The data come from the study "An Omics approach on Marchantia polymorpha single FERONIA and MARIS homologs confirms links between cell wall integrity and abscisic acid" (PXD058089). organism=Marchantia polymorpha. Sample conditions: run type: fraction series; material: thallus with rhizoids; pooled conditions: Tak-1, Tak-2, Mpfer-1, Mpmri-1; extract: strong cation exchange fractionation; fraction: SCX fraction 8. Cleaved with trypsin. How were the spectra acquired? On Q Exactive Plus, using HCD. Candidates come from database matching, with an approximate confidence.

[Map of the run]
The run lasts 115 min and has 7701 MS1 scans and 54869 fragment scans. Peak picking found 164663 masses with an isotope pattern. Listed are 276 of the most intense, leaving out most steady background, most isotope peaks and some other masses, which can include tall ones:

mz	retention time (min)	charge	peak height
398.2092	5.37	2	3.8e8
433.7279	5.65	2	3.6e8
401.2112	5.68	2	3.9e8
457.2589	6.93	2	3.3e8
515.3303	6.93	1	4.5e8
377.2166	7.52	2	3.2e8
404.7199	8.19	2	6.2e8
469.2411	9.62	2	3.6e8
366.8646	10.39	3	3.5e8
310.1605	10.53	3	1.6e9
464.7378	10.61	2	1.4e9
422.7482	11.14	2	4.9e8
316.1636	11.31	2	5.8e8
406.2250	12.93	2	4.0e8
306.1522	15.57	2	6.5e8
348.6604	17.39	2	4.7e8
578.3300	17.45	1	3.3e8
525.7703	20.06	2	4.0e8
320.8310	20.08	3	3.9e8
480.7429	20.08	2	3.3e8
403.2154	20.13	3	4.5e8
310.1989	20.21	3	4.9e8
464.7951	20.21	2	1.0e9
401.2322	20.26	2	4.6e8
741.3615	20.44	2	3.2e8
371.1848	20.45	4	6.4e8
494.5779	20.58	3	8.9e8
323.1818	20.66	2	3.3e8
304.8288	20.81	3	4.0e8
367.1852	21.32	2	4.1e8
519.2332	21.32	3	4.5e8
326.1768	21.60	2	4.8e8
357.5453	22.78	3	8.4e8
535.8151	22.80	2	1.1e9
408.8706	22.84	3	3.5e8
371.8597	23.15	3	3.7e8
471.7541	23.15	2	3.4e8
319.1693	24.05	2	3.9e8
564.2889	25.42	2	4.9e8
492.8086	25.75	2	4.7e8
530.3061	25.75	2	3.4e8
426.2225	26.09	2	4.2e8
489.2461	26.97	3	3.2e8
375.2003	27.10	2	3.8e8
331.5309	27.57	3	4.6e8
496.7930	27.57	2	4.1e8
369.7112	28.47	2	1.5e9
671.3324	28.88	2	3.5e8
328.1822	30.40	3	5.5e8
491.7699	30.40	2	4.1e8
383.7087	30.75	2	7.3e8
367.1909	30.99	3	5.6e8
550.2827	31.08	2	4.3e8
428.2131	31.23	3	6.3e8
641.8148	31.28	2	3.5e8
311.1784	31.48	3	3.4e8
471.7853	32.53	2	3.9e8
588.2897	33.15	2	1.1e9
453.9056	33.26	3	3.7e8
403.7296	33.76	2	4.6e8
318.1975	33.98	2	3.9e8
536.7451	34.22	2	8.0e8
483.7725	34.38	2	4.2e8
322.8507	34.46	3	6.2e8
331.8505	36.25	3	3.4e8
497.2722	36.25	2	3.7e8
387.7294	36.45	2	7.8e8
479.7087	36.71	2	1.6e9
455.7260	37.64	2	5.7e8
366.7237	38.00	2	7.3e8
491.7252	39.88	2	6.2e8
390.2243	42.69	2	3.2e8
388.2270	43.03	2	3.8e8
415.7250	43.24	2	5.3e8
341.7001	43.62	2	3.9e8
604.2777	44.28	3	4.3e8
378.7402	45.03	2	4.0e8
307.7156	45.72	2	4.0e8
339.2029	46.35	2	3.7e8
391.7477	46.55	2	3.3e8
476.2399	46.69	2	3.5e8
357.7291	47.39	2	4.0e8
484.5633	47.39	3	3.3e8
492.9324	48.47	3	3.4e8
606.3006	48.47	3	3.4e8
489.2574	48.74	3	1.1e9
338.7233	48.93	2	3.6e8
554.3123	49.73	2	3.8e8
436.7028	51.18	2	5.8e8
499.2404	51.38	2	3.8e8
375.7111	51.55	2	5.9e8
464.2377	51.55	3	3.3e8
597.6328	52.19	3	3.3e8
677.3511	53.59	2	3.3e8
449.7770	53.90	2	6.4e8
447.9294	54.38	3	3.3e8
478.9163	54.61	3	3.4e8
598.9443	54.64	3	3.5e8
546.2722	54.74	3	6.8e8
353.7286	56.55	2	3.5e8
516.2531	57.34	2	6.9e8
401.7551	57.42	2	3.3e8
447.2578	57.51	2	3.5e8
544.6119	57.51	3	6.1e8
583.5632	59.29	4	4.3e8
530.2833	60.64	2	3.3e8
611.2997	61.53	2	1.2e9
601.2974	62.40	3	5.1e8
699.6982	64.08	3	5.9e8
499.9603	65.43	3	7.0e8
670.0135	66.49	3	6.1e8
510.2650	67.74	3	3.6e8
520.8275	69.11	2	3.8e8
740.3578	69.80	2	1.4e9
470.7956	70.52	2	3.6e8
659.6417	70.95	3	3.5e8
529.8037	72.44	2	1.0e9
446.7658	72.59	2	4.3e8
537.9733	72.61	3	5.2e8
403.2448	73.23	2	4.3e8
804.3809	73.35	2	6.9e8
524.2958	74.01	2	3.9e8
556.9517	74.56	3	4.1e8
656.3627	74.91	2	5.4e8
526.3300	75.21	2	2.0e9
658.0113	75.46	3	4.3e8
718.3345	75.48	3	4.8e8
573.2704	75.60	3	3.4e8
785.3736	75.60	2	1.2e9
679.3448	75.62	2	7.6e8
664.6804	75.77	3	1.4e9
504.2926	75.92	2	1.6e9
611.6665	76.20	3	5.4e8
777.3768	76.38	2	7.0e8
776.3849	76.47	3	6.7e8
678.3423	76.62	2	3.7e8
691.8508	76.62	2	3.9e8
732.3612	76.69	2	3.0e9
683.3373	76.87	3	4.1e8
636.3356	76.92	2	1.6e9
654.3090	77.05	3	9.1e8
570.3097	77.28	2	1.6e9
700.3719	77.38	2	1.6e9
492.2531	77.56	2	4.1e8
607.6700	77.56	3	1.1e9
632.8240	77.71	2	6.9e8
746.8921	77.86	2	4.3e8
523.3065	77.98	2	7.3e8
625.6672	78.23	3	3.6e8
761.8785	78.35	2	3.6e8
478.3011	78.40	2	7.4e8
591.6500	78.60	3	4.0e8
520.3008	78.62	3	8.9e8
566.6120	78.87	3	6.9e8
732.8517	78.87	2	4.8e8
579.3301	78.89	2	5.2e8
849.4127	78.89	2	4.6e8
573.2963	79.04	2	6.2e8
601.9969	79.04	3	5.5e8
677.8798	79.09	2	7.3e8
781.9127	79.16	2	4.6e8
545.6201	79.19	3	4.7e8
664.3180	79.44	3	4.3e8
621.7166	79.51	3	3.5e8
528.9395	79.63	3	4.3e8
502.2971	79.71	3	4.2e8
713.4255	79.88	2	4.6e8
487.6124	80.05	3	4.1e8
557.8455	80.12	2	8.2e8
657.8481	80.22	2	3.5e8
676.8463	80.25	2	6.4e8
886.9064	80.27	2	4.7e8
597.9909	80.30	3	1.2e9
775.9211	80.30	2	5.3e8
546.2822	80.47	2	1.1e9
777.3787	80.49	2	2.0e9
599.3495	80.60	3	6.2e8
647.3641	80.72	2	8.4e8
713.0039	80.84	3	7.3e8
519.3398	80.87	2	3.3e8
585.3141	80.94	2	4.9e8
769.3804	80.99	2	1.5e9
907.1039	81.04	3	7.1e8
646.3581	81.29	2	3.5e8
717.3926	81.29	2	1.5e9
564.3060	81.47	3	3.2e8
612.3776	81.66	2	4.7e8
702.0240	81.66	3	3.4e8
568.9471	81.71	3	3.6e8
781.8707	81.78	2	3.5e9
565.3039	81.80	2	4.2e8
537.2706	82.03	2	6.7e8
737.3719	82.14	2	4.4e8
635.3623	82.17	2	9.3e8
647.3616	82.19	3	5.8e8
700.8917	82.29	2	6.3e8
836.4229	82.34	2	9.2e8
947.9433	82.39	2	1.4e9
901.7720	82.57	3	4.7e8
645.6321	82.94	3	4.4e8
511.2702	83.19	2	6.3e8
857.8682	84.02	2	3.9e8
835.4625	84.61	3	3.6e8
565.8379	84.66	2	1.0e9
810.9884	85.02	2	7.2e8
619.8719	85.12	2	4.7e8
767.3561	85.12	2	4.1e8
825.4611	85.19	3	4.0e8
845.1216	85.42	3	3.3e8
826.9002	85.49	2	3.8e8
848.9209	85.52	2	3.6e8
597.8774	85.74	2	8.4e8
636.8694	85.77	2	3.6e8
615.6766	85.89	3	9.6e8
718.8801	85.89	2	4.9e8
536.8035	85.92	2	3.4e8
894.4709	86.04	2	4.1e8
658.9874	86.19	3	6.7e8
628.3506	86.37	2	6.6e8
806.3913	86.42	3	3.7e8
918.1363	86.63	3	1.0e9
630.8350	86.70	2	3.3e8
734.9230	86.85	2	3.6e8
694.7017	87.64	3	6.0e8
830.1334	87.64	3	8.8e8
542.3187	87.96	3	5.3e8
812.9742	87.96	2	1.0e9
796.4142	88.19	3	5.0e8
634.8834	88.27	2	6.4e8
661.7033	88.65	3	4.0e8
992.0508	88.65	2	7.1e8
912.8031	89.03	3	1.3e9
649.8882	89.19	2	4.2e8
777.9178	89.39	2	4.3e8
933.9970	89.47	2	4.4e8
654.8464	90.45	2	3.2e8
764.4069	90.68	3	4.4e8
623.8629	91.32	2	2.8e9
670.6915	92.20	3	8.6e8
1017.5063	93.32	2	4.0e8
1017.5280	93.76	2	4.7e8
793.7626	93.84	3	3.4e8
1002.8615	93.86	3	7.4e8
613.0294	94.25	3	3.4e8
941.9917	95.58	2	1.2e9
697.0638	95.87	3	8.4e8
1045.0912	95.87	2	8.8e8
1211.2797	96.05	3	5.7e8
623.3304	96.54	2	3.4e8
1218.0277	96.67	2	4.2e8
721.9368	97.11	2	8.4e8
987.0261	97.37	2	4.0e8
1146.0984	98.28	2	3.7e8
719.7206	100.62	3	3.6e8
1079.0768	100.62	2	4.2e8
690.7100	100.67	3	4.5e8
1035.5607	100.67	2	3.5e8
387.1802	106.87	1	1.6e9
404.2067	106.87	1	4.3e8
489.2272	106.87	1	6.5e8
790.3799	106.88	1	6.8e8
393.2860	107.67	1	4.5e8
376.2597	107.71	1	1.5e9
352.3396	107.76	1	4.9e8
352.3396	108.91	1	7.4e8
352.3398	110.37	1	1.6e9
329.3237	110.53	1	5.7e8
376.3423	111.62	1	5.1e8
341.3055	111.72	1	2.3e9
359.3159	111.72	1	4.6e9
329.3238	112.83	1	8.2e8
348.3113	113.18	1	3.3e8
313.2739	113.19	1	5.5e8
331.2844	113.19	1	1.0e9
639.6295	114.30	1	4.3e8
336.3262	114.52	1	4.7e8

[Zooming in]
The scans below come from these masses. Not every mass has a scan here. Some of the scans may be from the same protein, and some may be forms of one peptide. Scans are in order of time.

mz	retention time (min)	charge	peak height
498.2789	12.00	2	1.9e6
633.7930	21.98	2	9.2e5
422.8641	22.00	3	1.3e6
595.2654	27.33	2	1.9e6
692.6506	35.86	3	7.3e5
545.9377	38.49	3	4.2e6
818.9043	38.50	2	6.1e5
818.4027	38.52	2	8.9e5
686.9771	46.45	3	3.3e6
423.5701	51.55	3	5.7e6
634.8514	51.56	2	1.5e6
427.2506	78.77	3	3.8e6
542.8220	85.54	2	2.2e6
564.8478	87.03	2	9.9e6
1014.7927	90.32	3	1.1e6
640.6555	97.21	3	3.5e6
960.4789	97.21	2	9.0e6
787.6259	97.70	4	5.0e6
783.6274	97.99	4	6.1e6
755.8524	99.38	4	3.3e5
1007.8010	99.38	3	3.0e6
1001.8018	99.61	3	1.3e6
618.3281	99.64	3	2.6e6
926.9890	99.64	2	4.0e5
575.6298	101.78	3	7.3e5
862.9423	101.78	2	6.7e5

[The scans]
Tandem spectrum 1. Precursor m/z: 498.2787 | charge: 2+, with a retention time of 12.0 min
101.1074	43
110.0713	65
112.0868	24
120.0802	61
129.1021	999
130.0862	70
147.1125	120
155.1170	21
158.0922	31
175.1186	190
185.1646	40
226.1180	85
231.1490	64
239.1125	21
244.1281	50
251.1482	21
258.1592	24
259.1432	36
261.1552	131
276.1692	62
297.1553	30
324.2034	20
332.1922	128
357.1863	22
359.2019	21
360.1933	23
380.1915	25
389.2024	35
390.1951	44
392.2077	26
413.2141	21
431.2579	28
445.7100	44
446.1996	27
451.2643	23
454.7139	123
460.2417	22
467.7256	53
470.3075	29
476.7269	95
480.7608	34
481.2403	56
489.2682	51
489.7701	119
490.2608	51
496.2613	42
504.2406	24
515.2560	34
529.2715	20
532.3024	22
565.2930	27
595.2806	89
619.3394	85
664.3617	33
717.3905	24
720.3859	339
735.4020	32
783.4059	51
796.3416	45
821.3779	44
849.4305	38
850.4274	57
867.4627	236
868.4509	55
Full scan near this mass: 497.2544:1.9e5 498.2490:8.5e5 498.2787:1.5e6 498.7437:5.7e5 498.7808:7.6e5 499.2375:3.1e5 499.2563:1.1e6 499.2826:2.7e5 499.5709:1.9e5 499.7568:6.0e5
Assignments:
a1 101.1074
imm(F) 120.0802
y1-H2O 129.1021
y1-NH3 130.0862
y1 147.1125
y2-NH3 244.1281
b2-H2O 258.1592
b2-NH3 259.1432
y2 261.1552
b2 276.1692
y3 332.1922
b3-H2O 359.2019
b3-NH3 360.1933
TSTV internal 389.2024
y4 431.2579
parent-H2O++ 489.2682
parent-NH3++ 489.7701
y5 532.3024
b5 565.2930
y6 619.3394
b6 664.3617
b7-H2O 717.3905
y7 720.3859
b7 735.4020
y8-NH3 850.4274
y8 867.4627
Likeliest peptide: KFTSTVANK [near certain]
Source protein: EF-hand domain-containing protein (Mp_5g14100, A0AAF6BI70)

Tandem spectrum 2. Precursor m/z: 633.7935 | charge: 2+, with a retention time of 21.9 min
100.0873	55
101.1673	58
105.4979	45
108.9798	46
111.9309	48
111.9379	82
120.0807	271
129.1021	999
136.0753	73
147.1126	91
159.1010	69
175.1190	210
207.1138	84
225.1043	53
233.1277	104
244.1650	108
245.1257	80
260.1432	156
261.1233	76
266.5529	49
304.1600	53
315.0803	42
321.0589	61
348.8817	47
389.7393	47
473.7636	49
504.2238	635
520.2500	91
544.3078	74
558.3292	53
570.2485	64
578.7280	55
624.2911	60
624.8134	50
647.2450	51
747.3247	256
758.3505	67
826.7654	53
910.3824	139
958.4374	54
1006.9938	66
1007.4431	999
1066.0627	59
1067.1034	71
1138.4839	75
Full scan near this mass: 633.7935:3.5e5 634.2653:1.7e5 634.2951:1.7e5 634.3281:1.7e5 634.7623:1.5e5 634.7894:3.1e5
Assignments:
imm(Y) 136.0753
y1 175.1190
PY-CO internal 233.1277
b2 260.1432
PY internal 261.1233
y2 304.1600
y8++ 504.2238
b4 520.2500
y6 747.3247
y7 910.3824
y8 1007.4431
y9 1138.4839
Likeliest peptide: KMPYGEQEER [near certain]
Source protein: Protein kinase domain-containing protein (AXG93_3310s1170, A0A176W0X2)

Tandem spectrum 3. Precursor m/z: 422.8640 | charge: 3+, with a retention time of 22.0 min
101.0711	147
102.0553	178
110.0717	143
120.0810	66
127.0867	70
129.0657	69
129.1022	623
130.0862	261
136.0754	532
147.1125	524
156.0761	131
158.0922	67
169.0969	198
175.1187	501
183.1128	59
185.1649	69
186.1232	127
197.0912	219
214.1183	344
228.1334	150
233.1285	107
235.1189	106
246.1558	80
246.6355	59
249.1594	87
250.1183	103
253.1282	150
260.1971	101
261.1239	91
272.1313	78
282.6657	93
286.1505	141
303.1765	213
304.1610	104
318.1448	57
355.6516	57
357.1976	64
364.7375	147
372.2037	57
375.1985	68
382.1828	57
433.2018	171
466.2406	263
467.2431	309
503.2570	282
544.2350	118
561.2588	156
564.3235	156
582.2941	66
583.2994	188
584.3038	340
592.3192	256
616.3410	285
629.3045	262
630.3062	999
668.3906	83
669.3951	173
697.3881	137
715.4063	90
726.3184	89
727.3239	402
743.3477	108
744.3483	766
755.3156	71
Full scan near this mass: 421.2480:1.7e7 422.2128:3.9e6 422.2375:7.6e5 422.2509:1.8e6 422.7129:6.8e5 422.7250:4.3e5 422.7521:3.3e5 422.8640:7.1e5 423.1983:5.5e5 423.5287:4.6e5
Assignments:
imm(Q) 101.0711
imm(E) 102.0553
imm(Y) 136.0754
y1-NH3 158.0922
y1 175.1187
y4-H2O++ 272.1313
y2-H2O 286.1505
y2 304.1610
b3 357.1976
y3 433.2018
y4-NH3 544.2350
y4 561.2588
Likeliest peptide: KMPYGEQEER [near certain]
Source protein: Protein kinase domain-containing protein (AXG93_3310s1170, A0A176W0X2)

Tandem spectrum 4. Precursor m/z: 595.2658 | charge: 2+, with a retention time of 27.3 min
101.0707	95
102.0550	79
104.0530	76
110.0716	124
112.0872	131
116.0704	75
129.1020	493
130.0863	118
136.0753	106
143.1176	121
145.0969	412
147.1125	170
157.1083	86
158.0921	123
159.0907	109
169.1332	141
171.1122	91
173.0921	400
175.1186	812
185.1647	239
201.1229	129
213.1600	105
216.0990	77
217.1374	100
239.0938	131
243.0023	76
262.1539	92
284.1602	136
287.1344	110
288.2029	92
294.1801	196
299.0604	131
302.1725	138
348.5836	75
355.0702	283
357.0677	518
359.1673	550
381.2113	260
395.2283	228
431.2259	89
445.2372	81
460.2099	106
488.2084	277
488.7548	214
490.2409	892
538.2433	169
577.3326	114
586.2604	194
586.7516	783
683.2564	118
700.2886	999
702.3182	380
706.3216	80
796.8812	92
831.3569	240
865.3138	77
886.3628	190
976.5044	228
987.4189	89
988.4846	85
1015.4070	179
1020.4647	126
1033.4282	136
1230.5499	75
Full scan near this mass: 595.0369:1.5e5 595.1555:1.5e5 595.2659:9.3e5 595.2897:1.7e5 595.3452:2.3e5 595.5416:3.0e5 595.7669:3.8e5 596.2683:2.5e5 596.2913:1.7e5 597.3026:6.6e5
Assignments:
imm(E) 102.0550
imm(R-NH3) 112.0872
y1-H2O 157.1083
y1-NH3 158.0921
imm(W) 159.0907
y1 175.1186
y2-NH3 287.1344
b3 359.1673
b4 488.2084
y3 490.2409
parent-H2O++ 586.2604
parent-NH3++ 586.7516
b6-NH3 683.2564
b6 700.2886
y5 702.3182
y6 831.3569
b7 886.3628
a8 987.4189
b8 1015.4070
y8 1033.4282
Likeliest peptide: RSDEPDWER [near certain]
Source protein: Protein kinase domain-containing protein (AXG93_3310s1170, A0A176W0X2)

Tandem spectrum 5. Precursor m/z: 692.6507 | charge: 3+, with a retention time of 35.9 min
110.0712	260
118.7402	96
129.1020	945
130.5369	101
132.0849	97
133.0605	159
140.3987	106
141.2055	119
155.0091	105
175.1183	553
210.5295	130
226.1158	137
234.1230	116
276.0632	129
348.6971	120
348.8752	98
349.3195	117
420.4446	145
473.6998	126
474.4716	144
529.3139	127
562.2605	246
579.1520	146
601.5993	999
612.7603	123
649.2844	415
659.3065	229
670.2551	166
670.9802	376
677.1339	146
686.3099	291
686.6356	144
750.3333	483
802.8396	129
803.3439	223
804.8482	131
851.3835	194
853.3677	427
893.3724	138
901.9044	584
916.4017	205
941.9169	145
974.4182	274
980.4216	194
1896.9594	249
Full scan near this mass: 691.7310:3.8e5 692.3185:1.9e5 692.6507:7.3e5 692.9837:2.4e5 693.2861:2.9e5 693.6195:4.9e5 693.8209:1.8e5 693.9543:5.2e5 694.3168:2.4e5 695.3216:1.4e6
Assignments:
y1 175.1183
b2-H2O 226.1158
y5 562.2605
y6 649.2844
parent-CH4SO+++ 670.9802
parent-H2O+++ 686.3099
parent-NH3+++ 686.6356
y7 750.3333
y14++ 802.8396
y14++ isotope 803.3439
y8 851.3835
y16++ 916.4017
b17-H2O++ 941.9169
y9 980.4216
Likeliest peptide: KDNLYKDAM[Oxidation]ETTSQSGDR via the M+1 peak [very likely]
Source protein: Clathrin heavy chain (AXG93_2402s1260, A0A176VTJ1)

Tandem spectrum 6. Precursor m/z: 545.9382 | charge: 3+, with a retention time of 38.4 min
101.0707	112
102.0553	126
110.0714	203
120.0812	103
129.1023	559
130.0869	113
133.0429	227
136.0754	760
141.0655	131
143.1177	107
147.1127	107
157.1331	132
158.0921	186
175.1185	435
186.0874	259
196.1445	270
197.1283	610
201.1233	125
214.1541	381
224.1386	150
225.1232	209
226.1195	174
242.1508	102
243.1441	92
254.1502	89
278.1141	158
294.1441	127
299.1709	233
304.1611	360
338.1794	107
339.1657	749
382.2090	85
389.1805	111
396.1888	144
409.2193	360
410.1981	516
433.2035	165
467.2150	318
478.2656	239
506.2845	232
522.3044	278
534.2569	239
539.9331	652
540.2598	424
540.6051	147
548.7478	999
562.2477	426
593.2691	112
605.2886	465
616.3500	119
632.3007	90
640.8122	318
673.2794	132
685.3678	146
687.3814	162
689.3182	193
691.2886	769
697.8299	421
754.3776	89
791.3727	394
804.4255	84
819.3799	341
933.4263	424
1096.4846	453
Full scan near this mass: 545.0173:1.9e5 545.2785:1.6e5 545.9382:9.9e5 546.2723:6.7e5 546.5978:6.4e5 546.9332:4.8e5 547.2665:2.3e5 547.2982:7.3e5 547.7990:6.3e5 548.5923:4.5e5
Assignments:
a1 101.0707
imm(E) 102.0553
imm(Y) 136.0754
y1-NH3 158.0921
y1 175.1185
NA internal 186.0874
a2 214.1541
b2-H2O 224.1386
b2-NH3 225.1232
b2 242.1508
NK internal 243.1441
YN internal 278.1141
LNA internal 299.1709
y2 304.1611
b3-H2O 338.1794
b3-NH3 339.1657
b4-H2O 409.2193
y6++ 410.1981
y3 433.2035
y7++ 467.2150
b5-H2O 522.3044
parent-H2O+++ 539.9331
parent-NH3+++ 540.2598
y8++ 548.7478
y4 562.2477
y9++ 605.2886
y10-NH3++ 632.3007
y10++ 640.8122
y5-H2O 673.2794
b6-H2O 685.3678
y11-NH3++ 689.3182
y5 691.2886
y11++ 697.8299
y12++ 754.3776
y6 819.3799
y7 933.4263
y8 1096.4846
Likeliest peptide: QLNAIYNKEEEER [near certain]
Source protein: Protein kinase domain-containing protein (AXG93_3310s1170, A0A176W0X2)
Probably mixed in: M[Oxidation]KLNIAC[Carbamidomethyl]PTTGC[Carbamidomethyl]QK (3+, m/z 546.60): y1 147.1127, y5 593.2691, b5 616.3500, b6 687.3814, y7 791.3727

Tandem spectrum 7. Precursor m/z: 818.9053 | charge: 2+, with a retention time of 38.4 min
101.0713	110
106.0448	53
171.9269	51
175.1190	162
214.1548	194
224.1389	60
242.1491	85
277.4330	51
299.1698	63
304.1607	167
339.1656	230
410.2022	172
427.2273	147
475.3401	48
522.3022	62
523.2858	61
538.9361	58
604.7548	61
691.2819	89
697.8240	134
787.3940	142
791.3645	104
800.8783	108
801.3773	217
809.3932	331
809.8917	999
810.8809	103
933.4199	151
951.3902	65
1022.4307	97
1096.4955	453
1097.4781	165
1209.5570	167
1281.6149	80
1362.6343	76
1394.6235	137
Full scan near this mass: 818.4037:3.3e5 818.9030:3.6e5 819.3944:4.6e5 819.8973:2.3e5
Assignments:
a1 101.0713
y1 175.1190
a2 214.1548
b2-H2O 224.1389
b2 242.1491
LNA internal 299.1698
y2 304.1607
b3-NH3 339.1656
y6++ 410.2022
b4 427.2273
b5-H2O 522.3022
b5-NH3 523.2858
y5 691.2819
y11++ 697.8240
y6-H2O 801.3773
parent-H2O++ 809.3932
parent-NH3++ 809.8917
y7 933.4199
y8 1096.4955
y9 1209.5570
Likeliest peptide: QLNAIYNKEEEER via the M+1 peak [near certain]
Source protein: Protein kinase domain-containing protein (AXG93_3310s1170, A0A176W0X2)

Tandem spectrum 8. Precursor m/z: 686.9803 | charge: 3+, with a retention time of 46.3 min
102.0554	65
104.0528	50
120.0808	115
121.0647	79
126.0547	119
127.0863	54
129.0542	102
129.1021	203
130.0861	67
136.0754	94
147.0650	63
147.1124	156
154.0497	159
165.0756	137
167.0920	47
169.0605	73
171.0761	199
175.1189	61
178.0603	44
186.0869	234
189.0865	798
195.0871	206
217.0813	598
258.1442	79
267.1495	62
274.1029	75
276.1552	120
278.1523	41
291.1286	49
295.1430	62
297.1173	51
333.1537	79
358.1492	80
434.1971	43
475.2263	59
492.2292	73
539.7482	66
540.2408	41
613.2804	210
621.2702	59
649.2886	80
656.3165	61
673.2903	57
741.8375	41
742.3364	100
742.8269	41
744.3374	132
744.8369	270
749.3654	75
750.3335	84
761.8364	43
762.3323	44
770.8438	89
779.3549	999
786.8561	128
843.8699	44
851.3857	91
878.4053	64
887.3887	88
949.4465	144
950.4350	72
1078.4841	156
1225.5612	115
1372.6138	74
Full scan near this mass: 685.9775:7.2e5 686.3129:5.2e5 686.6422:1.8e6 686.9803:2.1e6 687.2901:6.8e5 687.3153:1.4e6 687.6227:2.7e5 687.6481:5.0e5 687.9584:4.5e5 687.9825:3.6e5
Assignments:
imm(E) 102.0554
imm(M) 104.0528
imm(Y) 136.0754
b3-NH3++ 171.0761
y1 175.1189
y4 434.1971
y6 649.2886
y7 750.3335
y8 851.3857
Likeliest peptide: KDNLYKDAMETTSQSGDR [likely]
Source protein: Clathrin heavy chain (AXG93_2402s1260, A0A176VTJ1), if the peptide is right

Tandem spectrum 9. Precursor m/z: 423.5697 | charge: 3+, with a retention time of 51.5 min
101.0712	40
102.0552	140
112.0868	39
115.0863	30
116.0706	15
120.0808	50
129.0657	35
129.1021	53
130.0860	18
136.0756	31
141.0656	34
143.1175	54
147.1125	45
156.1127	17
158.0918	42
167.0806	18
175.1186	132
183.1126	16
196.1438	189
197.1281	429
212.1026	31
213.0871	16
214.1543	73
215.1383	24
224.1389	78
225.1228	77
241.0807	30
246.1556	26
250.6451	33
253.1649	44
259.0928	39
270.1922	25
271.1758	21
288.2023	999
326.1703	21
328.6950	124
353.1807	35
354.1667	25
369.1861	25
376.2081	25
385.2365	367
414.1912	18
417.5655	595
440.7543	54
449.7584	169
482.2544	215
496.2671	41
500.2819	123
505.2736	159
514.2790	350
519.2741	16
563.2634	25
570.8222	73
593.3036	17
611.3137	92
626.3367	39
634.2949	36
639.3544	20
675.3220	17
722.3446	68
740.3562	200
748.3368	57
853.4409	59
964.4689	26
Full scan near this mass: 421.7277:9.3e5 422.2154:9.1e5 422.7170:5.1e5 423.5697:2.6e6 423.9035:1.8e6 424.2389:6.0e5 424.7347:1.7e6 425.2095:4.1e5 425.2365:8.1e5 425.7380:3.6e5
Assignments:
a1 101.0712
imm(E) 102.0552
imm(R-NH3) 112.0868
y1-NH3 158.0918
y1 175.1186
PD internal 213.0871
a2 214.1543
b2-H2O 224.1389
b2-NH3 225.1228
EE-H2O internal 241.0807
y4++ 250.6451
EE internal 259.0928
y2-H2O 270.1922
y2-NH3 271.1758
y2 288.2023
PDL internal 326.1703
y5++ 328.6950
b3-H2O 353.1807
b3-NH3 354.1667
RPD internal 369.1861
b6-H2O++ 376.2081
y6++ 385.2365
parent-H2O+++ 417.5655
y7-H2O++ 440.7543
y7++ 449.7584
y4 500.2819
y8-H2O++ 505.2736
y8++ 514.2790
y9++ 570.8222
y5-NH3 639.3544
b8-NH3 964.4689
Likeliest peptide: QLEEIRPDLR [near certain]
Source protein: Protein kinase domain-containing protein (Mp_7g09940, A0AAF6BXX8)

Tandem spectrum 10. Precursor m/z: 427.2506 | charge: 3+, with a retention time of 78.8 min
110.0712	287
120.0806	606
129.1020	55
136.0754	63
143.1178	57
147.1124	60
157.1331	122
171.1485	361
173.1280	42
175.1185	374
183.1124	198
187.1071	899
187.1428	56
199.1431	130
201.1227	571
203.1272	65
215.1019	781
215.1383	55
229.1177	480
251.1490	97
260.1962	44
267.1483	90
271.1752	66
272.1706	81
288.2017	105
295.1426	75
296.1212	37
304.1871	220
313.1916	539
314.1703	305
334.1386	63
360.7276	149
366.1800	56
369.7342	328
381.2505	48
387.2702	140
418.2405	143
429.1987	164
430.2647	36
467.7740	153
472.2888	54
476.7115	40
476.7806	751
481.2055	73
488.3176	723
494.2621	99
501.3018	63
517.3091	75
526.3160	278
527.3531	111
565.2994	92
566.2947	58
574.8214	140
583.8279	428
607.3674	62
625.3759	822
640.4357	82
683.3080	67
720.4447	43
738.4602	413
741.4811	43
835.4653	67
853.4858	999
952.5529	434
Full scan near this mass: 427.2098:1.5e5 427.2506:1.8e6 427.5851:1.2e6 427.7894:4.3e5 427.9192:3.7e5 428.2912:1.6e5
Assignments:
imm(H) 110.0712
VV-CO internal 171.1485
y1 175.1185
DV-CO internal 187.1071
VV internal 199.1431
a2 201.1227
DV internal 215.1019
b2 229.1177
LH internal 251.1490
y2-NH3 271.1752
y2 288.2017
y5-H2O++ 304.1871
y5++ 313.1916
DVV internal 314.1703
y6-H2O++ 360.7276
y6++ 369.7342
y3 387.2702
y7-H2O++ 418.2405
DVVD internal 429.1987
y8-H2O++ 467.7740
y8++ 476.7806
y4 488.3176
y9-H2O++ 517.3091
y9++ 526.3160
y10-H2O++ 574.8214
y10++ 583.8279
y5-H2O 607.3674
y5 625.3759
y6-H2O 720.4447
y6 738.4602
y7 853.4858
y8 952.5529
Likeliest peptide: IDVVDLHTVLR [near certain]
Source protein: Rab3-GAP regulatory subunit N-terminal domain-containing protein (AXG93_3911s1740, A0A176W4F2)

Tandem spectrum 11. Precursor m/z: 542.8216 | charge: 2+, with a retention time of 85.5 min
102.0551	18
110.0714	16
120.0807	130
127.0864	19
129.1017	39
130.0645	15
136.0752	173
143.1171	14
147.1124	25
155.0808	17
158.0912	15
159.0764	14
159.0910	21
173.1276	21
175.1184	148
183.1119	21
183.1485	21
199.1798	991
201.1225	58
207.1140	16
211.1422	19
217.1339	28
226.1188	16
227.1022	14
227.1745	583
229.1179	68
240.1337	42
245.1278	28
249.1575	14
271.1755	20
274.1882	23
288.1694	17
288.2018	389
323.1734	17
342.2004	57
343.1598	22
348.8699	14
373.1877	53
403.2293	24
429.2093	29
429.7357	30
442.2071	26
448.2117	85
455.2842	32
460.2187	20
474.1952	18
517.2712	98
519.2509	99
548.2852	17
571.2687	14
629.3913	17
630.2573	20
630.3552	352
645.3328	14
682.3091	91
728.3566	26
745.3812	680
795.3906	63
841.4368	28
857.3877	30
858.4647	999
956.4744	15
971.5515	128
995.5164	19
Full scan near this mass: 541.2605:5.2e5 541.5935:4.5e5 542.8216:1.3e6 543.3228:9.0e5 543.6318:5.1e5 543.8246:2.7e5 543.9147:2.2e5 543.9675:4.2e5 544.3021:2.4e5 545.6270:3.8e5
Assignments:
y1-NH3 158.0912
y1 175.1184
a2 199.1798
ID-CO internal 201.1225
b2 227.1745
ID internal 229.1179
y2-NH3 271.1755
y2 288.2018
LID internal 342.2004
DLN internal 343.1598
y3 403.2293
y7++ 429.7357
b4 455.2842
y4 517.2712
y5 630.3552
y6-NH3 728.3566
y6 745.3812
y7-NH3 841.4368
y7 858.4647
y8 971.5515
Likeliest peptide: LLIDLNDLR [near certain]
Source protein: DNA replication licensing factor MCM3 (AXG93_773s1150, A0A176WCN3)

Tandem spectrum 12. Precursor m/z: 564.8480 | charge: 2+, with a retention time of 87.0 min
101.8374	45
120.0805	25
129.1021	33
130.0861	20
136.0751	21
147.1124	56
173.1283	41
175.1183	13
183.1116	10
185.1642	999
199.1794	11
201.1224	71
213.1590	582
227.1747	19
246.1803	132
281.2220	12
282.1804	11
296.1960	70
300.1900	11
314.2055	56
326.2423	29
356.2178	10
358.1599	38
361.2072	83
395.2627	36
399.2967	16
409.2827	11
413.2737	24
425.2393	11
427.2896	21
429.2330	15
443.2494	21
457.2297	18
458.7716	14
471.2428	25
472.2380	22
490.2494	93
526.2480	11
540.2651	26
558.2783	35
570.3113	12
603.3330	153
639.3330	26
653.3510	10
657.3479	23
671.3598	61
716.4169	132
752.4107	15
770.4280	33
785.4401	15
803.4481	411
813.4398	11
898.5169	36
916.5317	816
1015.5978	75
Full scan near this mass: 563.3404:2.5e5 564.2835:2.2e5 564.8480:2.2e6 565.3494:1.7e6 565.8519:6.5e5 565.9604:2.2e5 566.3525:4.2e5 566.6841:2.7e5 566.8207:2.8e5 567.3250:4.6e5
Assignments:
y1-H2O 129.1021
y1-NH3 130.0861
y1 147.1124
LS-CO internal 173.1283
LS-H2O internal 183.1116
a2 185.1642
LL-CO internal 199.1794
LS internal 201.1224
b2 213.1590
LL internal 227.1747
y2 246.1803
VLS-H2O internal 282.1804
LSL-H2O internal 296.1960
VLS internal 300.1900
LSL internal 314.2055
b3 326.2423
LLE internal 356.2178
LED internal 358.1599
y3 361.2072
b4-H2O 395.2627
b4 413.2737
LSLL internal 427.2896
SLLE internal 443.2494
LEDV internal 457.2297
y8++ 458.7716
LLED internal 471.2428
y4-H2O 472.2380
y4 490.2494
y5 603.3330
y6 716.4169
y7-H2O 785.4401
y7 803.4481
y8-H2O 898.5169
y8 916.5317
y9 1015.5978
Likeliest peptide: LVLSLLEDVK [near certain]
Source protein: EF-hand domain-containing protein (Mp_5g14100, A0AAF6BI70)

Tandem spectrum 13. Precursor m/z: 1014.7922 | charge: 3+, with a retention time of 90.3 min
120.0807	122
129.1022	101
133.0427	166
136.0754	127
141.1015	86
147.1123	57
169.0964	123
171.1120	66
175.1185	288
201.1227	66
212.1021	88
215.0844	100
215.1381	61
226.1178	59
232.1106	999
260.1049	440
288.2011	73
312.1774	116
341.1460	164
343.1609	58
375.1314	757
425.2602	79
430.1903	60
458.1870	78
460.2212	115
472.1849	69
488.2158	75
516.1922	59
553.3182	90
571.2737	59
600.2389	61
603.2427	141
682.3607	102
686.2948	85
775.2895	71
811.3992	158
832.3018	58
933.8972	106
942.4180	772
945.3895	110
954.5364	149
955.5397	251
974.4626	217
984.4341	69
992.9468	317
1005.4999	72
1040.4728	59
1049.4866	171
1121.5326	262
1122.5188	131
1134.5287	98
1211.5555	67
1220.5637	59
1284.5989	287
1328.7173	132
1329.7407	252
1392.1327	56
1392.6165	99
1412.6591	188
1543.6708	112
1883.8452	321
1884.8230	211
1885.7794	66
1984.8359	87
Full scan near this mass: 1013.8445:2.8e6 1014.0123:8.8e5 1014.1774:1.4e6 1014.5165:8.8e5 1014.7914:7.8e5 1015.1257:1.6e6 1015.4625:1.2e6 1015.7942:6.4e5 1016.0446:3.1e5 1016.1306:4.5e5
Assignments:
imm(F) 120.0807
a1 133.0427
imm(Y) 136.0754
GI internal 171.1120
y1 175.1185
PN internal 212.1021
IT internal 215.1381
a2 232.1106
b2 260.1049
y2 312.1774
PNE internal 341.1460
GDGI internal 343.1609
b3 375.1314
y3 425.2602
a4 460.2212
PNEM internal 472.1849
b4 488.2158
y4 553.3182
PNEMQ internal 600.2389
b5 603.2427
y5 682.3607
b7 775.2895
y6 811.3992
b8 832.3018
y14-NH3++ 933.8972
y14++ 942.4180
b9 945.3895
y7 974.4626
y15-NH3++ 984.4341
y15++ 992.9468
b10-H2O 1040.4728
y16++ 1049.4866
y8 1121.5326
y18++ 1134.5287
y20-H2O++ 1211.5555
y20++ 1220.5637
y9 1284.5989
y23++ 1392.1327
y10 1412.6591
y11 1543.6708
y14 1883.8452
Likeliest peptide: C[Carbamidomethyl]VDLDGDGIITPNEMQYFYEEQLHR [near certain]
Source protein: EF-hand domain-containing protein (Mp_5g14100, A0AAF6BI70)

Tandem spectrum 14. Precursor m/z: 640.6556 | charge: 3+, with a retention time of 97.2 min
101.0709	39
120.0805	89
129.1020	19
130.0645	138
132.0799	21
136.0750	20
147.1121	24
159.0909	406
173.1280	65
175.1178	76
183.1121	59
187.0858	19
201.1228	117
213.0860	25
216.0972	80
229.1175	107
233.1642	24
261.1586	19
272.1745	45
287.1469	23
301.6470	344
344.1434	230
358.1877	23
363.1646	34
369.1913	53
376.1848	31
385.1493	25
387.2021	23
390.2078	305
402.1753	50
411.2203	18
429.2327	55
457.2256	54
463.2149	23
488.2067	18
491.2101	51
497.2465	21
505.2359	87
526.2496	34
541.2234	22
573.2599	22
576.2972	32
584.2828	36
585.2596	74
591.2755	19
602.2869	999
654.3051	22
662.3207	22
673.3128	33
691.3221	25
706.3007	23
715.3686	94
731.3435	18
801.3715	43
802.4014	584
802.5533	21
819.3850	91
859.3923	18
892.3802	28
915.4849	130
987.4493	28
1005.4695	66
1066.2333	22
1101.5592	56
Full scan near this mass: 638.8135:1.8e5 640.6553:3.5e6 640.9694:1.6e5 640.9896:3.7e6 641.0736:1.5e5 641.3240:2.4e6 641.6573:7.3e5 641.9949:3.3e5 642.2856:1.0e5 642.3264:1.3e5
Assignments:
imm(Q) 101.0709
imm(F) 120.0805
imm(W) 159.0909
y1 175.1178
a2 201.1228
PD internal 213.0860
SQ internal 216.0972
b2 229.1175
LF-CO internal 233.1642
LF internal 261.1586
y5++ 301.6470
b3 344.1434
y6++ 358.1877
FSQ internal 363.1646
WLS-H2O internal 369.1913
DLF internal 376.1848
WLS internal 387.2021
y3 390.2078
SQW internal 402.1753
a4 429.2327
b4 457.2256
DLFS internal 463.2149
y4-NH3 488.2067
DDLF internal 491.2101
y4 505.2359
y5-NH3 585.2596
y5 602.2869
b6-H2O 673.3128
b6 691.3221
y6 715.3686
b7-H2O 801.3715
y7 802.4014
b7 819.3850
y8 915.4849
b8-H2O 987.4493
b8 1005.4695
y9 1101.5592
Likeliest peptide: LDDLFSQWLSLPDSQR [near certain]
Source protein: EF-hand domain-containing protein (Mp_5g14100, A0AAF6BI70)

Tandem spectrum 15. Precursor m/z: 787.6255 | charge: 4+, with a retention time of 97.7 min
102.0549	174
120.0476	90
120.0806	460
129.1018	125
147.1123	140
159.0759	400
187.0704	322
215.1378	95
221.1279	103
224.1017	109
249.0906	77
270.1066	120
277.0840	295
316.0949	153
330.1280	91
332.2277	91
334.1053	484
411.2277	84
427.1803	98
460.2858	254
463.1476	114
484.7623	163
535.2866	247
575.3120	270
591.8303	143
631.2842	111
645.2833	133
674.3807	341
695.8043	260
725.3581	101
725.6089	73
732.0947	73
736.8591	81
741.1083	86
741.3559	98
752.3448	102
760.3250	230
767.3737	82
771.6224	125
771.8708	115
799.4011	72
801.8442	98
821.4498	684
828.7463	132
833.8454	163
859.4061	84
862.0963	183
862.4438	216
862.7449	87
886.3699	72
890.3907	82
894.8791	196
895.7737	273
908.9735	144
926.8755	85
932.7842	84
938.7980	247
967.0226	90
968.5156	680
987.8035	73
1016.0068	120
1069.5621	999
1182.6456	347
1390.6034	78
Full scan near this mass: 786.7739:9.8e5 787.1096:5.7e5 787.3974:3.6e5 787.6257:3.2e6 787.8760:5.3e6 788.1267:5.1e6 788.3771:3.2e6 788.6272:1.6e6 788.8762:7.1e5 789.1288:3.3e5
Assignments:
imm(E) 102.0549
imm(F) 120.0806
y1-H2O 129.1018
y1 147.1123
a2 159.0759
b2 187.0704
LT internal 215.1378
M[Oxidation]E-CO internal 249.0906
b3-CH4SO 270.1066
M[Oxidation]E internal 277.0840
b3-H2O 316.0949
AEE internal 330.1280
y3 332.2277
b3 334.1053
y7++ 411.2277
y4 460.2858
b4 463.1476
y8++ 484.7623
y9++ 535.2866
y5 575.3120
y10++ 591.8303
y6 674.3807
y26++++ 741.1083
y26++++ isotope 741.3559
parent-CH4SO++++ 771.6224
parent-CH4SO++++ isotope 771.8708
y21+++ 799.4011
y7 821.4498
y23+++ 862.0963
y24+++ 895.7737
b17++ 926.8755
y25+++ 938.7980
y8 968.5156
y26+++ 987.8035
y9 1069.5621
y10 1182.6456
Likeliest peptide: DAM[Oxidation]ETTSQSGDRDLAEELLTFFVDQGKK [near certain]
Source protein: Clathrin heavy chain (AXG93_2402s1260, A0A176VTJ1)

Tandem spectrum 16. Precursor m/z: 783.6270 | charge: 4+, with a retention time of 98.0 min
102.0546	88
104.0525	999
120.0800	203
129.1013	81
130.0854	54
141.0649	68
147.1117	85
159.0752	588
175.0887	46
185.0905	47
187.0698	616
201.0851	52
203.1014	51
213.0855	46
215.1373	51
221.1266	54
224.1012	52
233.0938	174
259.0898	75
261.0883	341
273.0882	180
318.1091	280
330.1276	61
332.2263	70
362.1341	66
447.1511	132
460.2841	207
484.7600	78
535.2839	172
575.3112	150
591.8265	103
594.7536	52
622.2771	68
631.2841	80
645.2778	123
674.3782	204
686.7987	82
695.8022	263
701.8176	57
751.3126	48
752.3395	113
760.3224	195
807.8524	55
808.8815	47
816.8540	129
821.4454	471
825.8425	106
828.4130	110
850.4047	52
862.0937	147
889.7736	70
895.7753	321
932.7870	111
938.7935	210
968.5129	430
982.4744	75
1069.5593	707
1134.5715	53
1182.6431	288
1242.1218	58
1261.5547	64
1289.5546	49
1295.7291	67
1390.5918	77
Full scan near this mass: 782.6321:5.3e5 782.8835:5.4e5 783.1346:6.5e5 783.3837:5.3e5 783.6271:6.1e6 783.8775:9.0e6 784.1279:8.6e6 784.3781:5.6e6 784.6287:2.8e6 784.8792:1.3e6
Compared with scan 15, this peptide measures about 15.99 Da lighter. Shared peaks include scan 15's y8++, y9, y9++, y10, y10++, y23+++, y24+++ and y25+++. Moved by the same mass, divided by the ion's charge: that scan's b3 to 318.1091, b4 to 447.1511, y26+++ to 982.4744.
Assignments:
imm(E) 102.0546
imm(M) 104.0525
imm(F) 120.0800
y1-H2O 129.1013
y1-NH3 130.0854
y1 147.1117
a2 159.0752
TT-H2O internal 185.0905
b2 187.0698
AE internal 201.0851
TT internal 203.1014
LT internal 215.1373
ME-CO internal 233.0938
EE internal 259.0898
ME internal 261.0883
b3 318.1091
AEE internal 330.1276
y3 332.2263
MET internal 362.1341
b4 447.1511
y4 460.2841
y8++ 484.7600
y9++ 535.2839
y5 575.3112
y10++ 591.8265
y6 674.3782
y7 821.4454
y22+++ 828.4130
y23+++ 862.0937
y24+++ 895.7753
y25+++ 938.7935
y8 968.5129
y26+++ 982.4744
y9 1069.5593
y20++ 1134.5715
y10 1182.6431
y22++ 1242.1218
y11 1295.7291
Likeliest peptide: DAMETTSQSGDRDLAEELLTFFVDQGKK [near certain]
Source protein: Clathrin heavy chain (AXG93_2402s1260, A0A176VTJ1)

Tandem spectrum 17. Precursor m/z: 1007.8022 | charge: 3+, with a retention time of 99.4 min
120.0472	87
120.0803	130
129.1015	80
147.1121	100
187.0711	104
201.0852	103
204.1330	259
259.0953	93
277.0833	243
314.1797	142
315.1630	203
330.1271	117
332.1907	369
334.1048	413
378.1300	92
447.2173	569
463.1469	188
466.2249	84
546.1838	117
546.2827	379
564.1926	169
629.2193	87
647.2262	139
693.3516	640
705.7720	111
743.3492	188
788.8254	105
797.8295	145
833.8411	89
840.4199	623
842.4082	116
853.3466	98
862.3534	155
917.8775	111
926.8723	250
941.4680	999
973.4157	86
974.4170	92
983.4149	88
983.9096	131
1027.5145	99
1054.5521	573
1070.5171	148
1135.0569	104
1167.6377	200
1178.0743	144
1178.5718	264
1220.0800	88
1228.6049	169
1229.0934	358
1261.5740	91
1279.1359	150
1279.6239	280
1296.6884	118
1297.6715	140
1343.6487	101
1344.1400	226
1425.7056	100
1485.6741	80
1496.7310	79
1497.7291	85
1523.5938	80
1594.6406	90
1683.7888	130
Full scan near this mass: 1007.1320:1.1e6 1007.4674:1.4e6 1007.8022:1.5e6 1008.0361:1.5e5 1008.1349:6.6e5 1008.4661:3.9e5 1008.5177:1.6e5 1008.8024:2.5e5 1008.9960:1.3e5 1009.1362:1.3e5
Assignments:
imm(F) 120.0803
y1-H2O 129.1015
y1 147.1121
b2 187.0711
AE internal 201.0852
y2 204.1330
M[Oxidation]E internal 277.0833
y3-H2O 314.1797
y3-NH3 315.1630
AEE internal 330.1271
y3 332.1907
b3 334.1048
M[Oxidation]ET internal 378.1300
y4 447.2173
b4 463.1469
b5-H2O 546.1838
y5 546.2827
b5 564.1926
b6-H2O 647.2262
y6 693.3516
b13++ 705.7720
b15-H2O++ 788.8254
b15++ 797.8295
y7 840.4199
b16-H2O++ 853.3466
b16++ 862.3534
b17-H2O++ 917.8775
b17++ 926.8723
y8 941.4680
b18-H2O++ 974.4170
b18++ 983.4149
b18++ isotope 983.9096
y9 1054.5521
y19++ 1070.5171
y10 1167.6377
y21++ 1178.0743
y21++ isotope 1178.5718
y22-NH3++ 1220.0800
y22++ 1228.6049
y11 1296.6884
y24++ 1343.6487
y24++ isotope 1344.1400
y12 1425.7056
b15 1594.6406
Likeliest peptide: DAM[Oxidation]ETTSQSGDRDLAEELLTFFVDQGK via the M+2 peak [near certain]
Source protein: Clathrin heavy chain (AXG93_2402s1260, A0A176VTJ1)

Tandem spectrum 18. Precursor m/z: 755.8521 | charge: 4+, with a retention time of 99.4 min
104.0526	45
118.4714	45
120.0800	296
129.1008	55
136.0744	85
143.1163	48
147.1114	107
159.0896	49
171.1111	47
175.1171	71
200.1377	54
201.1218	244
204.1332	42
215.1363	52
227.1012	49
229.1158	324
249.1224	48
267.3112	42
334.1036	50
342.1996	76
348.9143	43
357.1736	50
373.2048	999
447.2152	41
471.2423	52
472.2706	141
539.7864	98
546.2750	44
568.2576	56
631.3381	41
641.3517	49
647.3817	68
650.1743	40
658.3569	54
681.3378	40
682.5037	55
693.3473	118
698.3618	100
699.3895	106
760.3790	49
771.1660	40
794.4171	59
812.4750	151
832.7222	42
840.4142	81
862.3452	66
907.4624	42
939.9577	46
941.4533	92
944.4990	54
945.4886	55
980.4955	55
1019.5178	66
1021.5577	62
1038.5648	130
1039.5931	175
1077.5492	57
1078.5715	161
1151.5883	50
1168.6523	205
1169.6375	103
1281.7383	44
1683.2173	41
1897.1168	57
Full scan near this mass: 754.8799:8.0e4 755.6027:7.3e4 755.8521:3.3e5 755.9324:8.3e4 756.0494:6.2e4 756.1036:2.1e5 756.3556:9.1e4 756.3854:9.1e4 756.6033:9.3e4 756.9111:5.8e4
Assignments:
imm(M) 104.0526
imm(F) 120.0800
y1-H2O 129.1008
y1 147.1114
y2 204.1332
b3 334.1036
y4 447.2152
y8++ 471.2423
y5 546.2750
y6 693.3473
y7 840.4142
b16++ 862.3452
y8 941.4533
Likeliest peptide: DAM[Oxidation]ETTSQSGDRDLAEELLTFFVDQGK via the M+1 peak [very likely]
Source protein: Clathrin heavy chain (AXG93_2402s1260, A0A176VTJ1)

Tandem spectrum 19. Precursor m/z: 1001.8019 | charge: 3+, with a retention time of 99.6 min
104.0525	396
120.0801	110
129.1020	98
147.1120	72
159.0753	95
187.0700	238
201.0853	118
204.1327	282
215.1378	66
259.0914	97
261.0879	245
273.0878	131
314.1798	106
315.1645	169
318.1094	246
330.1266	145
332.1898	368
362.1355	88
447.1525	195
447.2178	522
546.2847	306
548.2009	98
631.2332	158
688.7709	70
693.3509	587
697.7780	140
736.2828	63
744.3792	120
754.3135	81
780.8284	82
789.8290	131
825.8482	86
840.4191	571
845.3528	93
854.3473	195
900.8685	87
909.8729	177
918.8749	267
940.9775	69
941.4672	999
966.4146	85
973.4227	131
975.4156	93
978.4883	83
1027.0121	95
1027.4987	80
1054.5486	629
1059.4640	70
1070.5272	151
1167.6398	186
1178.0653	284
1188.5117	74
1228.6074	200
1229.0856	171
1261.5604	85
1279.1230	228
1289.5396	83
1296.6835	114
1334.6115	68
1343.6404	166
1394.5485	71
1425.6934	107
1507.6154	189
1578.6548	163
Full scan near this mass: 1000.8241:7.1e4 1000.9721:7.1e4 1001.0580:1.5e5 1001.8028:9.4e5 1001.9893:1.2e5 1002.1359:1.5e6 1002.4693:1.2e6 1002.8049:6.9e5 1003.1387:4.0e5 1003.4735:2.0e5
Relative to scan 16, this peptide measures about 128.10 Da lighter. The peaks in common include scan 16's b2, b3, b4 and y1. Moved by the same mass: scan 16's y3 to 204.1327 (y2 here), y4 to 332.1898 (y3 here), y5 to 447.2178 (y4 here), y6 to 546.2847 (y5 here), y7 to 693.3509 (y6 here).
Assignments:
imm(M) 104.0525
imm(F) 120.0801
y1-H2O 129.1020
y1 147.1120
a2 159.0753
b2 187.0700
AE internal 201.0853
y2 204.1327
LT internal 215.1378
EE internal 259.0914
ME internal 261.0879
y3-H2O 314.1798
y3-NH3 315.1645
b3 318.1094
AEE internal 330.1266
y3 332.1898
MET internal 362.1355
b4 447.1525
y4 447.2178
y5 546.2847
b5 548.2009
b6-H2O 631.2332
b13-H2O++ 688.7709
y6 693.3509
b13++ 697.7780
b7 736.2828
b14++ 754.3135
b15-H2O++ 780.8284
b15++ 789.8290
y7 840.4191
b16-H2O++ 845.3528
b16++ 854.3473
b17-H2O++ 909.8729
b17++ 918.8749
y16++ 940.9775
y8 941.4672
b18-H2O++ 966.4146
b18++ 975.4156
y18++ 1027.0121
y9 1054.5486
y19++ 1070.5272
y10 1167.6398
y21++ 1178.0653
y22++ 1228.6074
y23++ 1279.1230
y11 1296.6835
y24-H2O++ 1334.6115
y24++ 1343.6404
b13 1394.5485
y12 1425.6934
b14 1507.6154
b15 1578.6548
Likeliest peptide: DAMETTSQSGDRDLAEELLTFFVDQGK [near certain]
Source protein: Clathrin heavy chain (AXG93_2402s1260, A0A176VTJ1)

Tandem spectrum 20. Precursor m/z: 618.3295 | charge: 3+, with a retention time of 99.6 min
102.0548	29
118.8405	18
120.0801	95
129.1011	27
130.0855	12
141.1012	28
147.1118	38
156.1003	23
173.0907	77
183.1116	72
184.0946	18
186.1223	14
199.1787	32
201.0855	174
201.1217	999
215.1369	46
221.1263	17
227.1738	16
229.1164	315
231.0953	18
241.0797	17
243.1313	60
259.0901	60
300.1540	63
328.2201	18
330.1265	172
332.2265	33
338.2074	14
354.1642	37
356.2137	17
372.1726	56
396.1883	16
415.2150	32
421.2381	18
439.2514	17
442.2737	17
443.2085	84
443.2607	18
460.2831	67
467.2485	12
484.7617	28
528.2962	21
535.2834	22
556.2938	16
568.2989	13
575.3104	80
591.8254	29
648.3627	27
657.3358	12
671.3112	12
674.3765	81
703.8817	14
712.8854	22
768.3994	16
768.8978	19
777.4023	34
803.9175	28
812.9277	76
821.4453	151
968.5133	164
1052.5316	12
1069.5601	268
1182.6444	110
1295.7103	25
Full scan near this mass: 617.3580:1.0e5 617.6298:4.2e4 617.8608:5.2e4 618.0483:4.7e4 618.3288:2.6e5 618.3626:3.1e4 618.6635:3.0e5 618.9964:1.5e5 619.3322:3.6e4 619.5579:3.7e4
Against scan 16, this peptide measures about 1278.51 Da lighter. Recurring here: that scan's y6, y7, y8, y8++, y9, y9++, y10 and y10++.
Assignments:
imm(E) 102.0548
imm(F) 120.0801
y1-H2O 129.1011
y1-NH3 130.0855
y1 147.1118
AE-CO internal 173.0907
GK internal 186.1223
LL-CO internal 199.1787
AE internal 201.0855
a2 201.1217
LT internal 215.1369
LL internal 227.1738
b2 229.1164
EE-CO internal 231.0953
EE-H2O internal 241.0797
EL internal 243.1313
EE internal 259.0901
b3 300.1540
LLT internal 328.2201
AEE internal 330.1265
y3 332.2265
ELL-H2O internal 338.2074
EEL-H2O internal 354.1642
ELL internal 356.2137
EEL internal 372.1726
TFF internal 396.1883
y4-H2O 442.2737
LAEE internal 443.2085
y4-NH3 443.2607
y4 460.2831
y8++ 484.7617
y9++ 535.2834
y5 575.3104
y10++ 591.8254
y11++ 648.3627
y6 674.3765
y12-H2O++ 703.8817
y12++ 712.8854
y13-H2O++ 768.3994
y13-NH3++ 768.8978
y13++ 777.4023
y14-H2O++ 803.9175
y14++ 812.9277
y7 821.4453
y8 968.5133
y9-NH3 1052.5316
y9 1069.5601
y10 1182.6444
Likeliest peptide: DLAEELLTFFVDQGKK [near certain]
Source protein: Clathrin heavy chain (AXG93_2402s1260, A0A176VTJ1)

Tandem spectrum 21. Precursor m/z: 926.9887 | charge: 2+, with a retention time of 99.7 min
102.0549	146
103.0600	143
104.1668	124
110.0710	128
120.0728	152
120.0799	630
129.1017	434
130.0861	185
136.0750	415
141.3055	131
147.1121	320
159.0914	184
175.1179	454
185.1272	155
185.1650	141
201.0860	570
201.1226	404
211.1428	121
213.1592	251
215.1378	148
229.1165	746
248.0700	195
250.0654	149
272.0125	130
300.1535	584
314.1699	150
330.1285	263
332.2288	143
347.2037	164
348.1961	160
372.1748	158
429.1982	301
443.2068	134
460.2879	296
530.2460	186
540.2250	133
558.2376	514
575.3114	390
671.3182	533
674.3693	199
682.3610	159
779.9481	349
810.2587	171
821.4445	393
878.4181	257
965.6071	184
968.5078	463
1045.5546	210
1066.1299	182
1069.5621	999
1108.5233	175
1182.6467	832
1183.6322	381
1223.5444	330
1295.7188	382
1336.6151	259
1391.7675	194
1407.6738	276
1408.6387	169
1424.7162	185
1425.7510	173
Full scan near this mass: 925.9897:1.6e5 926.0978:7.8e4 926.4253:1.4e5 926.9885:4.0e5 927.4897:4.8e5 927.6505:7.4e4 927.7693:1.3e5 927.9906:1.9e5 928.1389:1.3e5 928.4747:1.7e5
Same neutral mass as scan 20, at another charge and at about the same time. Recurring here: scan 20's y3, y4, y5, y6, y7, y8, y9 and y10.
Assignments:
imm(E) 102.0549
imm(F) 120.0799
y1-H2O 129.1017
y1-NH3 130.0861
y1 147.1121
LA internal 185.1272
AE internal 201.0860
a2 201.1226
LT internal 215.1378
b2 229.1165
b3 300.1535
LAE internal 314.1699
AEE internal 330.1285
y3 332.2288
EEL internal 372.1748
b4 429.1982
y4 460.2879
a5 530.2460
b5-H2O 540.2250
b5 558.2376
y5 575.3114
b6 671.3182
y6 674.3693
y7 821.4445
y8 968.5078
y9 1069.5621
y10 1182.6467
y11 1295.7188
Likeliest peptide: DLAEELLTFFVDQGKK [near certain]
Source protein: Clathrin heavy chain (AXG93_2402s1260, A0A176VTJ1)

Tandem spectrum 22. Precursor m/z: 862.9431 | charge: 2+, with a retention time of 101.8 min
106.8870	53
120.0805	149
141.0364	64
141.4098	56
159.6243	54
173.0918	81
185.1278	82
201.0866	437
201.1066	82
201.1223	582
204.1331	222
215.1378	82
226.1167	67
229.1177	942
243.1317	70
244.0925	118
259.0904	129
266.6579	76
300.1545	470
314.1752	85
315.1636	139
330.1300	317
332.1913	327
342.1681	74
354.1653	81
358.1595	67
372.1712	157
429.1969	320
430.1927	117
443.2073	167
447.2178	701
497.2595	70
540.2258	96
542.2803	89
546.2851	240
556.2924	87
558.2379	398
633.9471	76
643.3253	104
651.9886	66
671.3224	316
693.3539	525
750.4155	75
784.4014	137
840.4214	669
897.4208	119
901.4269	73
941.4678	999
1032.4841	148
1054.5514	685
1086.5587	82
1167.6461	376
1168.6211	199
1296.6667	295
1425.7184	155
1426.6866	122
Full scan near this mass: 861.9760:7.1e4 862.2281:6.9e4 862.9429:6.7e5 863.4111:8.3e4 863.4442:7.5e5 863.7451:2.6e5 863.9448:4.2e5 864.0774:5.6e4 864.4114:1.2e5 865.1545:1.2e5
Against scan 21, this peptide measures about 128.09 Da lighter. Shared peaks include that scan's b2, b3, b4, b5 and b6. Moved by the same mass: that scan's y3 to 204.1331 (y2 here), y4 to 332.1913 (y3 here), y5 to 447.2178 (y4 here), y6 to 546.2851 (y5 here), y7 to 693.3539 (y6 here).
Assignments:
imm(F) 120.0805
AE-CO internal 173.0918
LA internal 185.1278
AE internal 201.0866
a2 201.1223
y2 204.1331
LT internal 215.1378
b2 229.1177
EL internal 243.1317
DQ internal 244.0925
EE internal 259.0904
b3 300.1545
y3-NH3 315.1636
AEE internal 330.1300
y3 332.1913
b4 429.1969
y4-NH3 430.1927
y4 447.2178
b5-H2O 540.2258
y5 546.2851
b5 558.2379
a6 643.3253
b6 671.3224
y6 693.3539
b7 784.4014
y7 840.4214
y8 941.4678
y9 1054.5514
y10 1167.6461
y11 1296.6667
y12 1425.7184
Likeliest peptide: DLAEELLTFFVDQGK [near certain]
Source protein: Clathrin heavy chain (AXG93_2402s1260, A0A176VTJ1)

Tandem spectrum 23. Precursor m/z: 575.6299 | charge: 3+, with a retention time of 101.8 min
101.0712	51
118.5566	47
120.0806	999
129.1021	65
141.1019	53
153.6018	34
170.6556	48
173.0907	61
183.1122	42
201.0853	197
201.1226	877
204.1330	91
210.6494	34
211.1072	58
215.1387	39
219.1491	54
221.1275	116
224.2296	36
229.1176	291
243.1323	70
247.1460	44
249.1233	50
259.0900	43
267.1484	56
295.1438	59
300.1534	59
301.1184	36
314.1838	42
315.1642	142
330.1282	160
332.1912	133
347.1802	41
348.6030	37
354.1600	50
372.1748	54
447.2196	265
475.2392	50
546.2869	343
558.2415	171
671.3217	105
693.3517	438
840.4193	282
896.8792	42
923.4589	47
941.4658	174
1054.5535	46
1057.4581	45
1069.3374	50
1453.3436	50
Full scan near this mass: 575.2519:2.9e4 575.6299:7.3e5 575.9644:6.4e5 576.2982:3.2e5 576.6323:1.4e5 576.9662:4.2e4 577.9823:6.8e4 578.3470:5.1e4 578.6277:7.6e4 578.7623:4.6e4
Same neutral mass as scan 22, in a different charge state and at about the same time. Recurring here: scan 22's y2, y3, y4, y5, y6, y7, y8 and y9.
Assignments:
imm(Q) 101.0712
imm(F) 120.0806
y1-H2O 129.1021
AE-CO internal 173.0907
AE internal 201.0853
a2 201.1226
y2 204.1330
b2-H2O 211.1072
LT internal 215.1387
TF-CO internal 221.1275
b2 229.1176
EL internal 243.1323
TF internal 249.1233
EE internal 259.0900
FF-CO internal 267.1484
FF internal 295.1438
b3 300.1534
y3-NH3 315.1642
AEE internal 330.1282
y3 332.1912
y6++ 347.1802
EEL internal 372.1748
y4 447.2196
y5 546.2869
b5 558.2415
b6 671.3217
y6 693.3517
y7 840.4193
y8-H2O 923.4589
y8 941.4658
y9 1054.5535
Likeliest peptide: DLAEELLTFFVDQGK [near certain]
Source protein: Clathrin heavy chain (AXG93_2402s1260, A0A176VTJ1)

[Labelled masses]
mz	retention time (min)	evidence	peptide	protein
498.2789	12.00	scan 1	KFTSTVANK	EF-hand domain-containing protein (A0AAF6BI70)
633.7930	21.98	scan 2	KMPYGEQEER	Protein kinase domain-containing protein (A0A176W0X2)
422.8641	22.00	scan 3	KMPYGEQEER	Protein kinase domain-containing protein (A0A176W0X2)
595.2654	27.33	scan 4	RSDEPDWER	Protein kinase domain-containing protein (A0A176W0X2)
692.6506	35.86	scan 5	KDNLYKDAM[Oxidation]ETTSQSGDR via the M+1 peak	Clathrin heavy chain (A0A176VTJ1)
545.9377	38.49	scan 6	QLNAIYNKEEEER	Protein kinase domain-containing protein (A0A176W0X2)
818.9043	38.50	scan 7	QLNAIYNKEEEER via the M+1 peak	Protein kinase domain-containing protein (A0A176W0X2)
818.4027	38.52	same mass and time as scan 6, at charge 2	QLNAIYNKEEEER	Protein kinase domain-containing protein (A0A176W0X2)
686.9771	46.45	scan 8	KDNLYKDAMETTSQSGDR (uncertain)	Clathrin heavy chain (A0A176VTJ1), if the peptide is right
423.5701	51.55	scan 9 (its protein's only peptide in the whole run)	QLEEIRPDLR	Protein kinase domain-containing protein (A0AAF6BXX8) (rests on one peptide)
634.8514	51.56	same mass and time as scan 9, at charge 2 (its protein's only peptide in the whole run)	QLEEIRPDLR	Protein kinase domain-containing protein (A0AAF6BXX8) (rests on one peptide)
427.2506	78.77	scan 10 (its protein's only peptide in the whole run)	IDVVDLHTVLR	Rab3-GAP regulatory subunit N-terminal domain-containing protein (A0A176W4F2) (rests on one peptide)
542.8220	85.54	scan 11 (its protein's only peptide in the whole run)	LLIDLNDLR	DNA replication licensing factor MCM3 (A0A176WCN3) (rests on one peptide)
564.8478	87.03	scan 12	LVLSLLEDVK	EF-hand domain-containing protein (A0AAF6BI70)
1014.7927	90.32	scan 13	C[Carbamidomethyl]VDLDGDGIITPNEMQYFYEEQLHR	EF-hand domain-containing protein (A0AAF6BI70)
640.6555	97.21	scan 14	LDDLFSQWLSLPDSQR	EF-hand domain-containing protein (A0AAF6BI70)
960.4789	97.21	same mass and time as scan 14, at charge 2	LDDLFSQWLSLPDSQR	EF-hand domain-containing protein (A0AAF6BI70)
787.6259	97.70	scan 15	DAM[Oxidation]ETTSQSGDRDLAEELLTFFVDQGKK	Clathrin heavy chain (A0A176VTJ1)
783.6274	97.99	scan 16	DAMETTSQSGDRDLAEELLTFFVDQGKK	Clathrin heavy chain (A0A176VTJ1)
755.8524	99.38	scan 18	DAM[Oxidation]ETTSQSGDRDLAEELLTFFVDQGK via the M+1 peak	Clathrin heavy chain (A0A176VTJ1)
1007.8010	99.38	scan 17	DAM[Oxidation]ETTSQSGDRDLAEELLTFFVDQGK via the M+2 peak	Clathrin heavy chain (A0A176VTJ1)
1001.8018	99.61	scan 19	DAMETTSQSGDRDLAEELLTFFVDQGK	Clathrin heavy chain (A0A176VTJ1)
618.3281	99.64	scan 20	DLAEELLTFFVDQGKK	Clathrin heavy chain (A0A176VTJ1)
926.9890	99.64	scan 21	DLAEELLTFFVDQGKK	Clathrin heavy chain (A0A176VTJ1)
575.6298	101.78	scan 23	DLAEELLTFFVDQGK	Clathrin heavy chain (A0A176VTJ1)
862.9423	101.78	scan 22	DLAEELLTFFVDQGK	Clathrin heavy chain (A0A176VTJ1)

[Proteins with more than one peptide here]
- Scans 1, 12, 13 and 14: 4 peptides of EF-hand domain-containing protein (Mp_5g14100, A0AAF6BI70). These scans cover residues 36-61, 374-382 and 410-434 of its 547 residues.
- Scans 2, 3, 4, 6 and 7: 3 peptides of Protein kinase domain-containing protein (AXG93_3310s1170, A0A176W0X2). These scans cover residues 325-334, 504-512 and 772-784 of its 795 residues.
- Scans 5, 15, 16, 17, 18, 19, 20, 21, 22 and 23: 5 peptides of Clathrin heavy chain (AXG93_2402s1260, A0A176VTJ1). These scans cover residues 1544-1577 of its 1702 residues. Scan 8 may belong here too.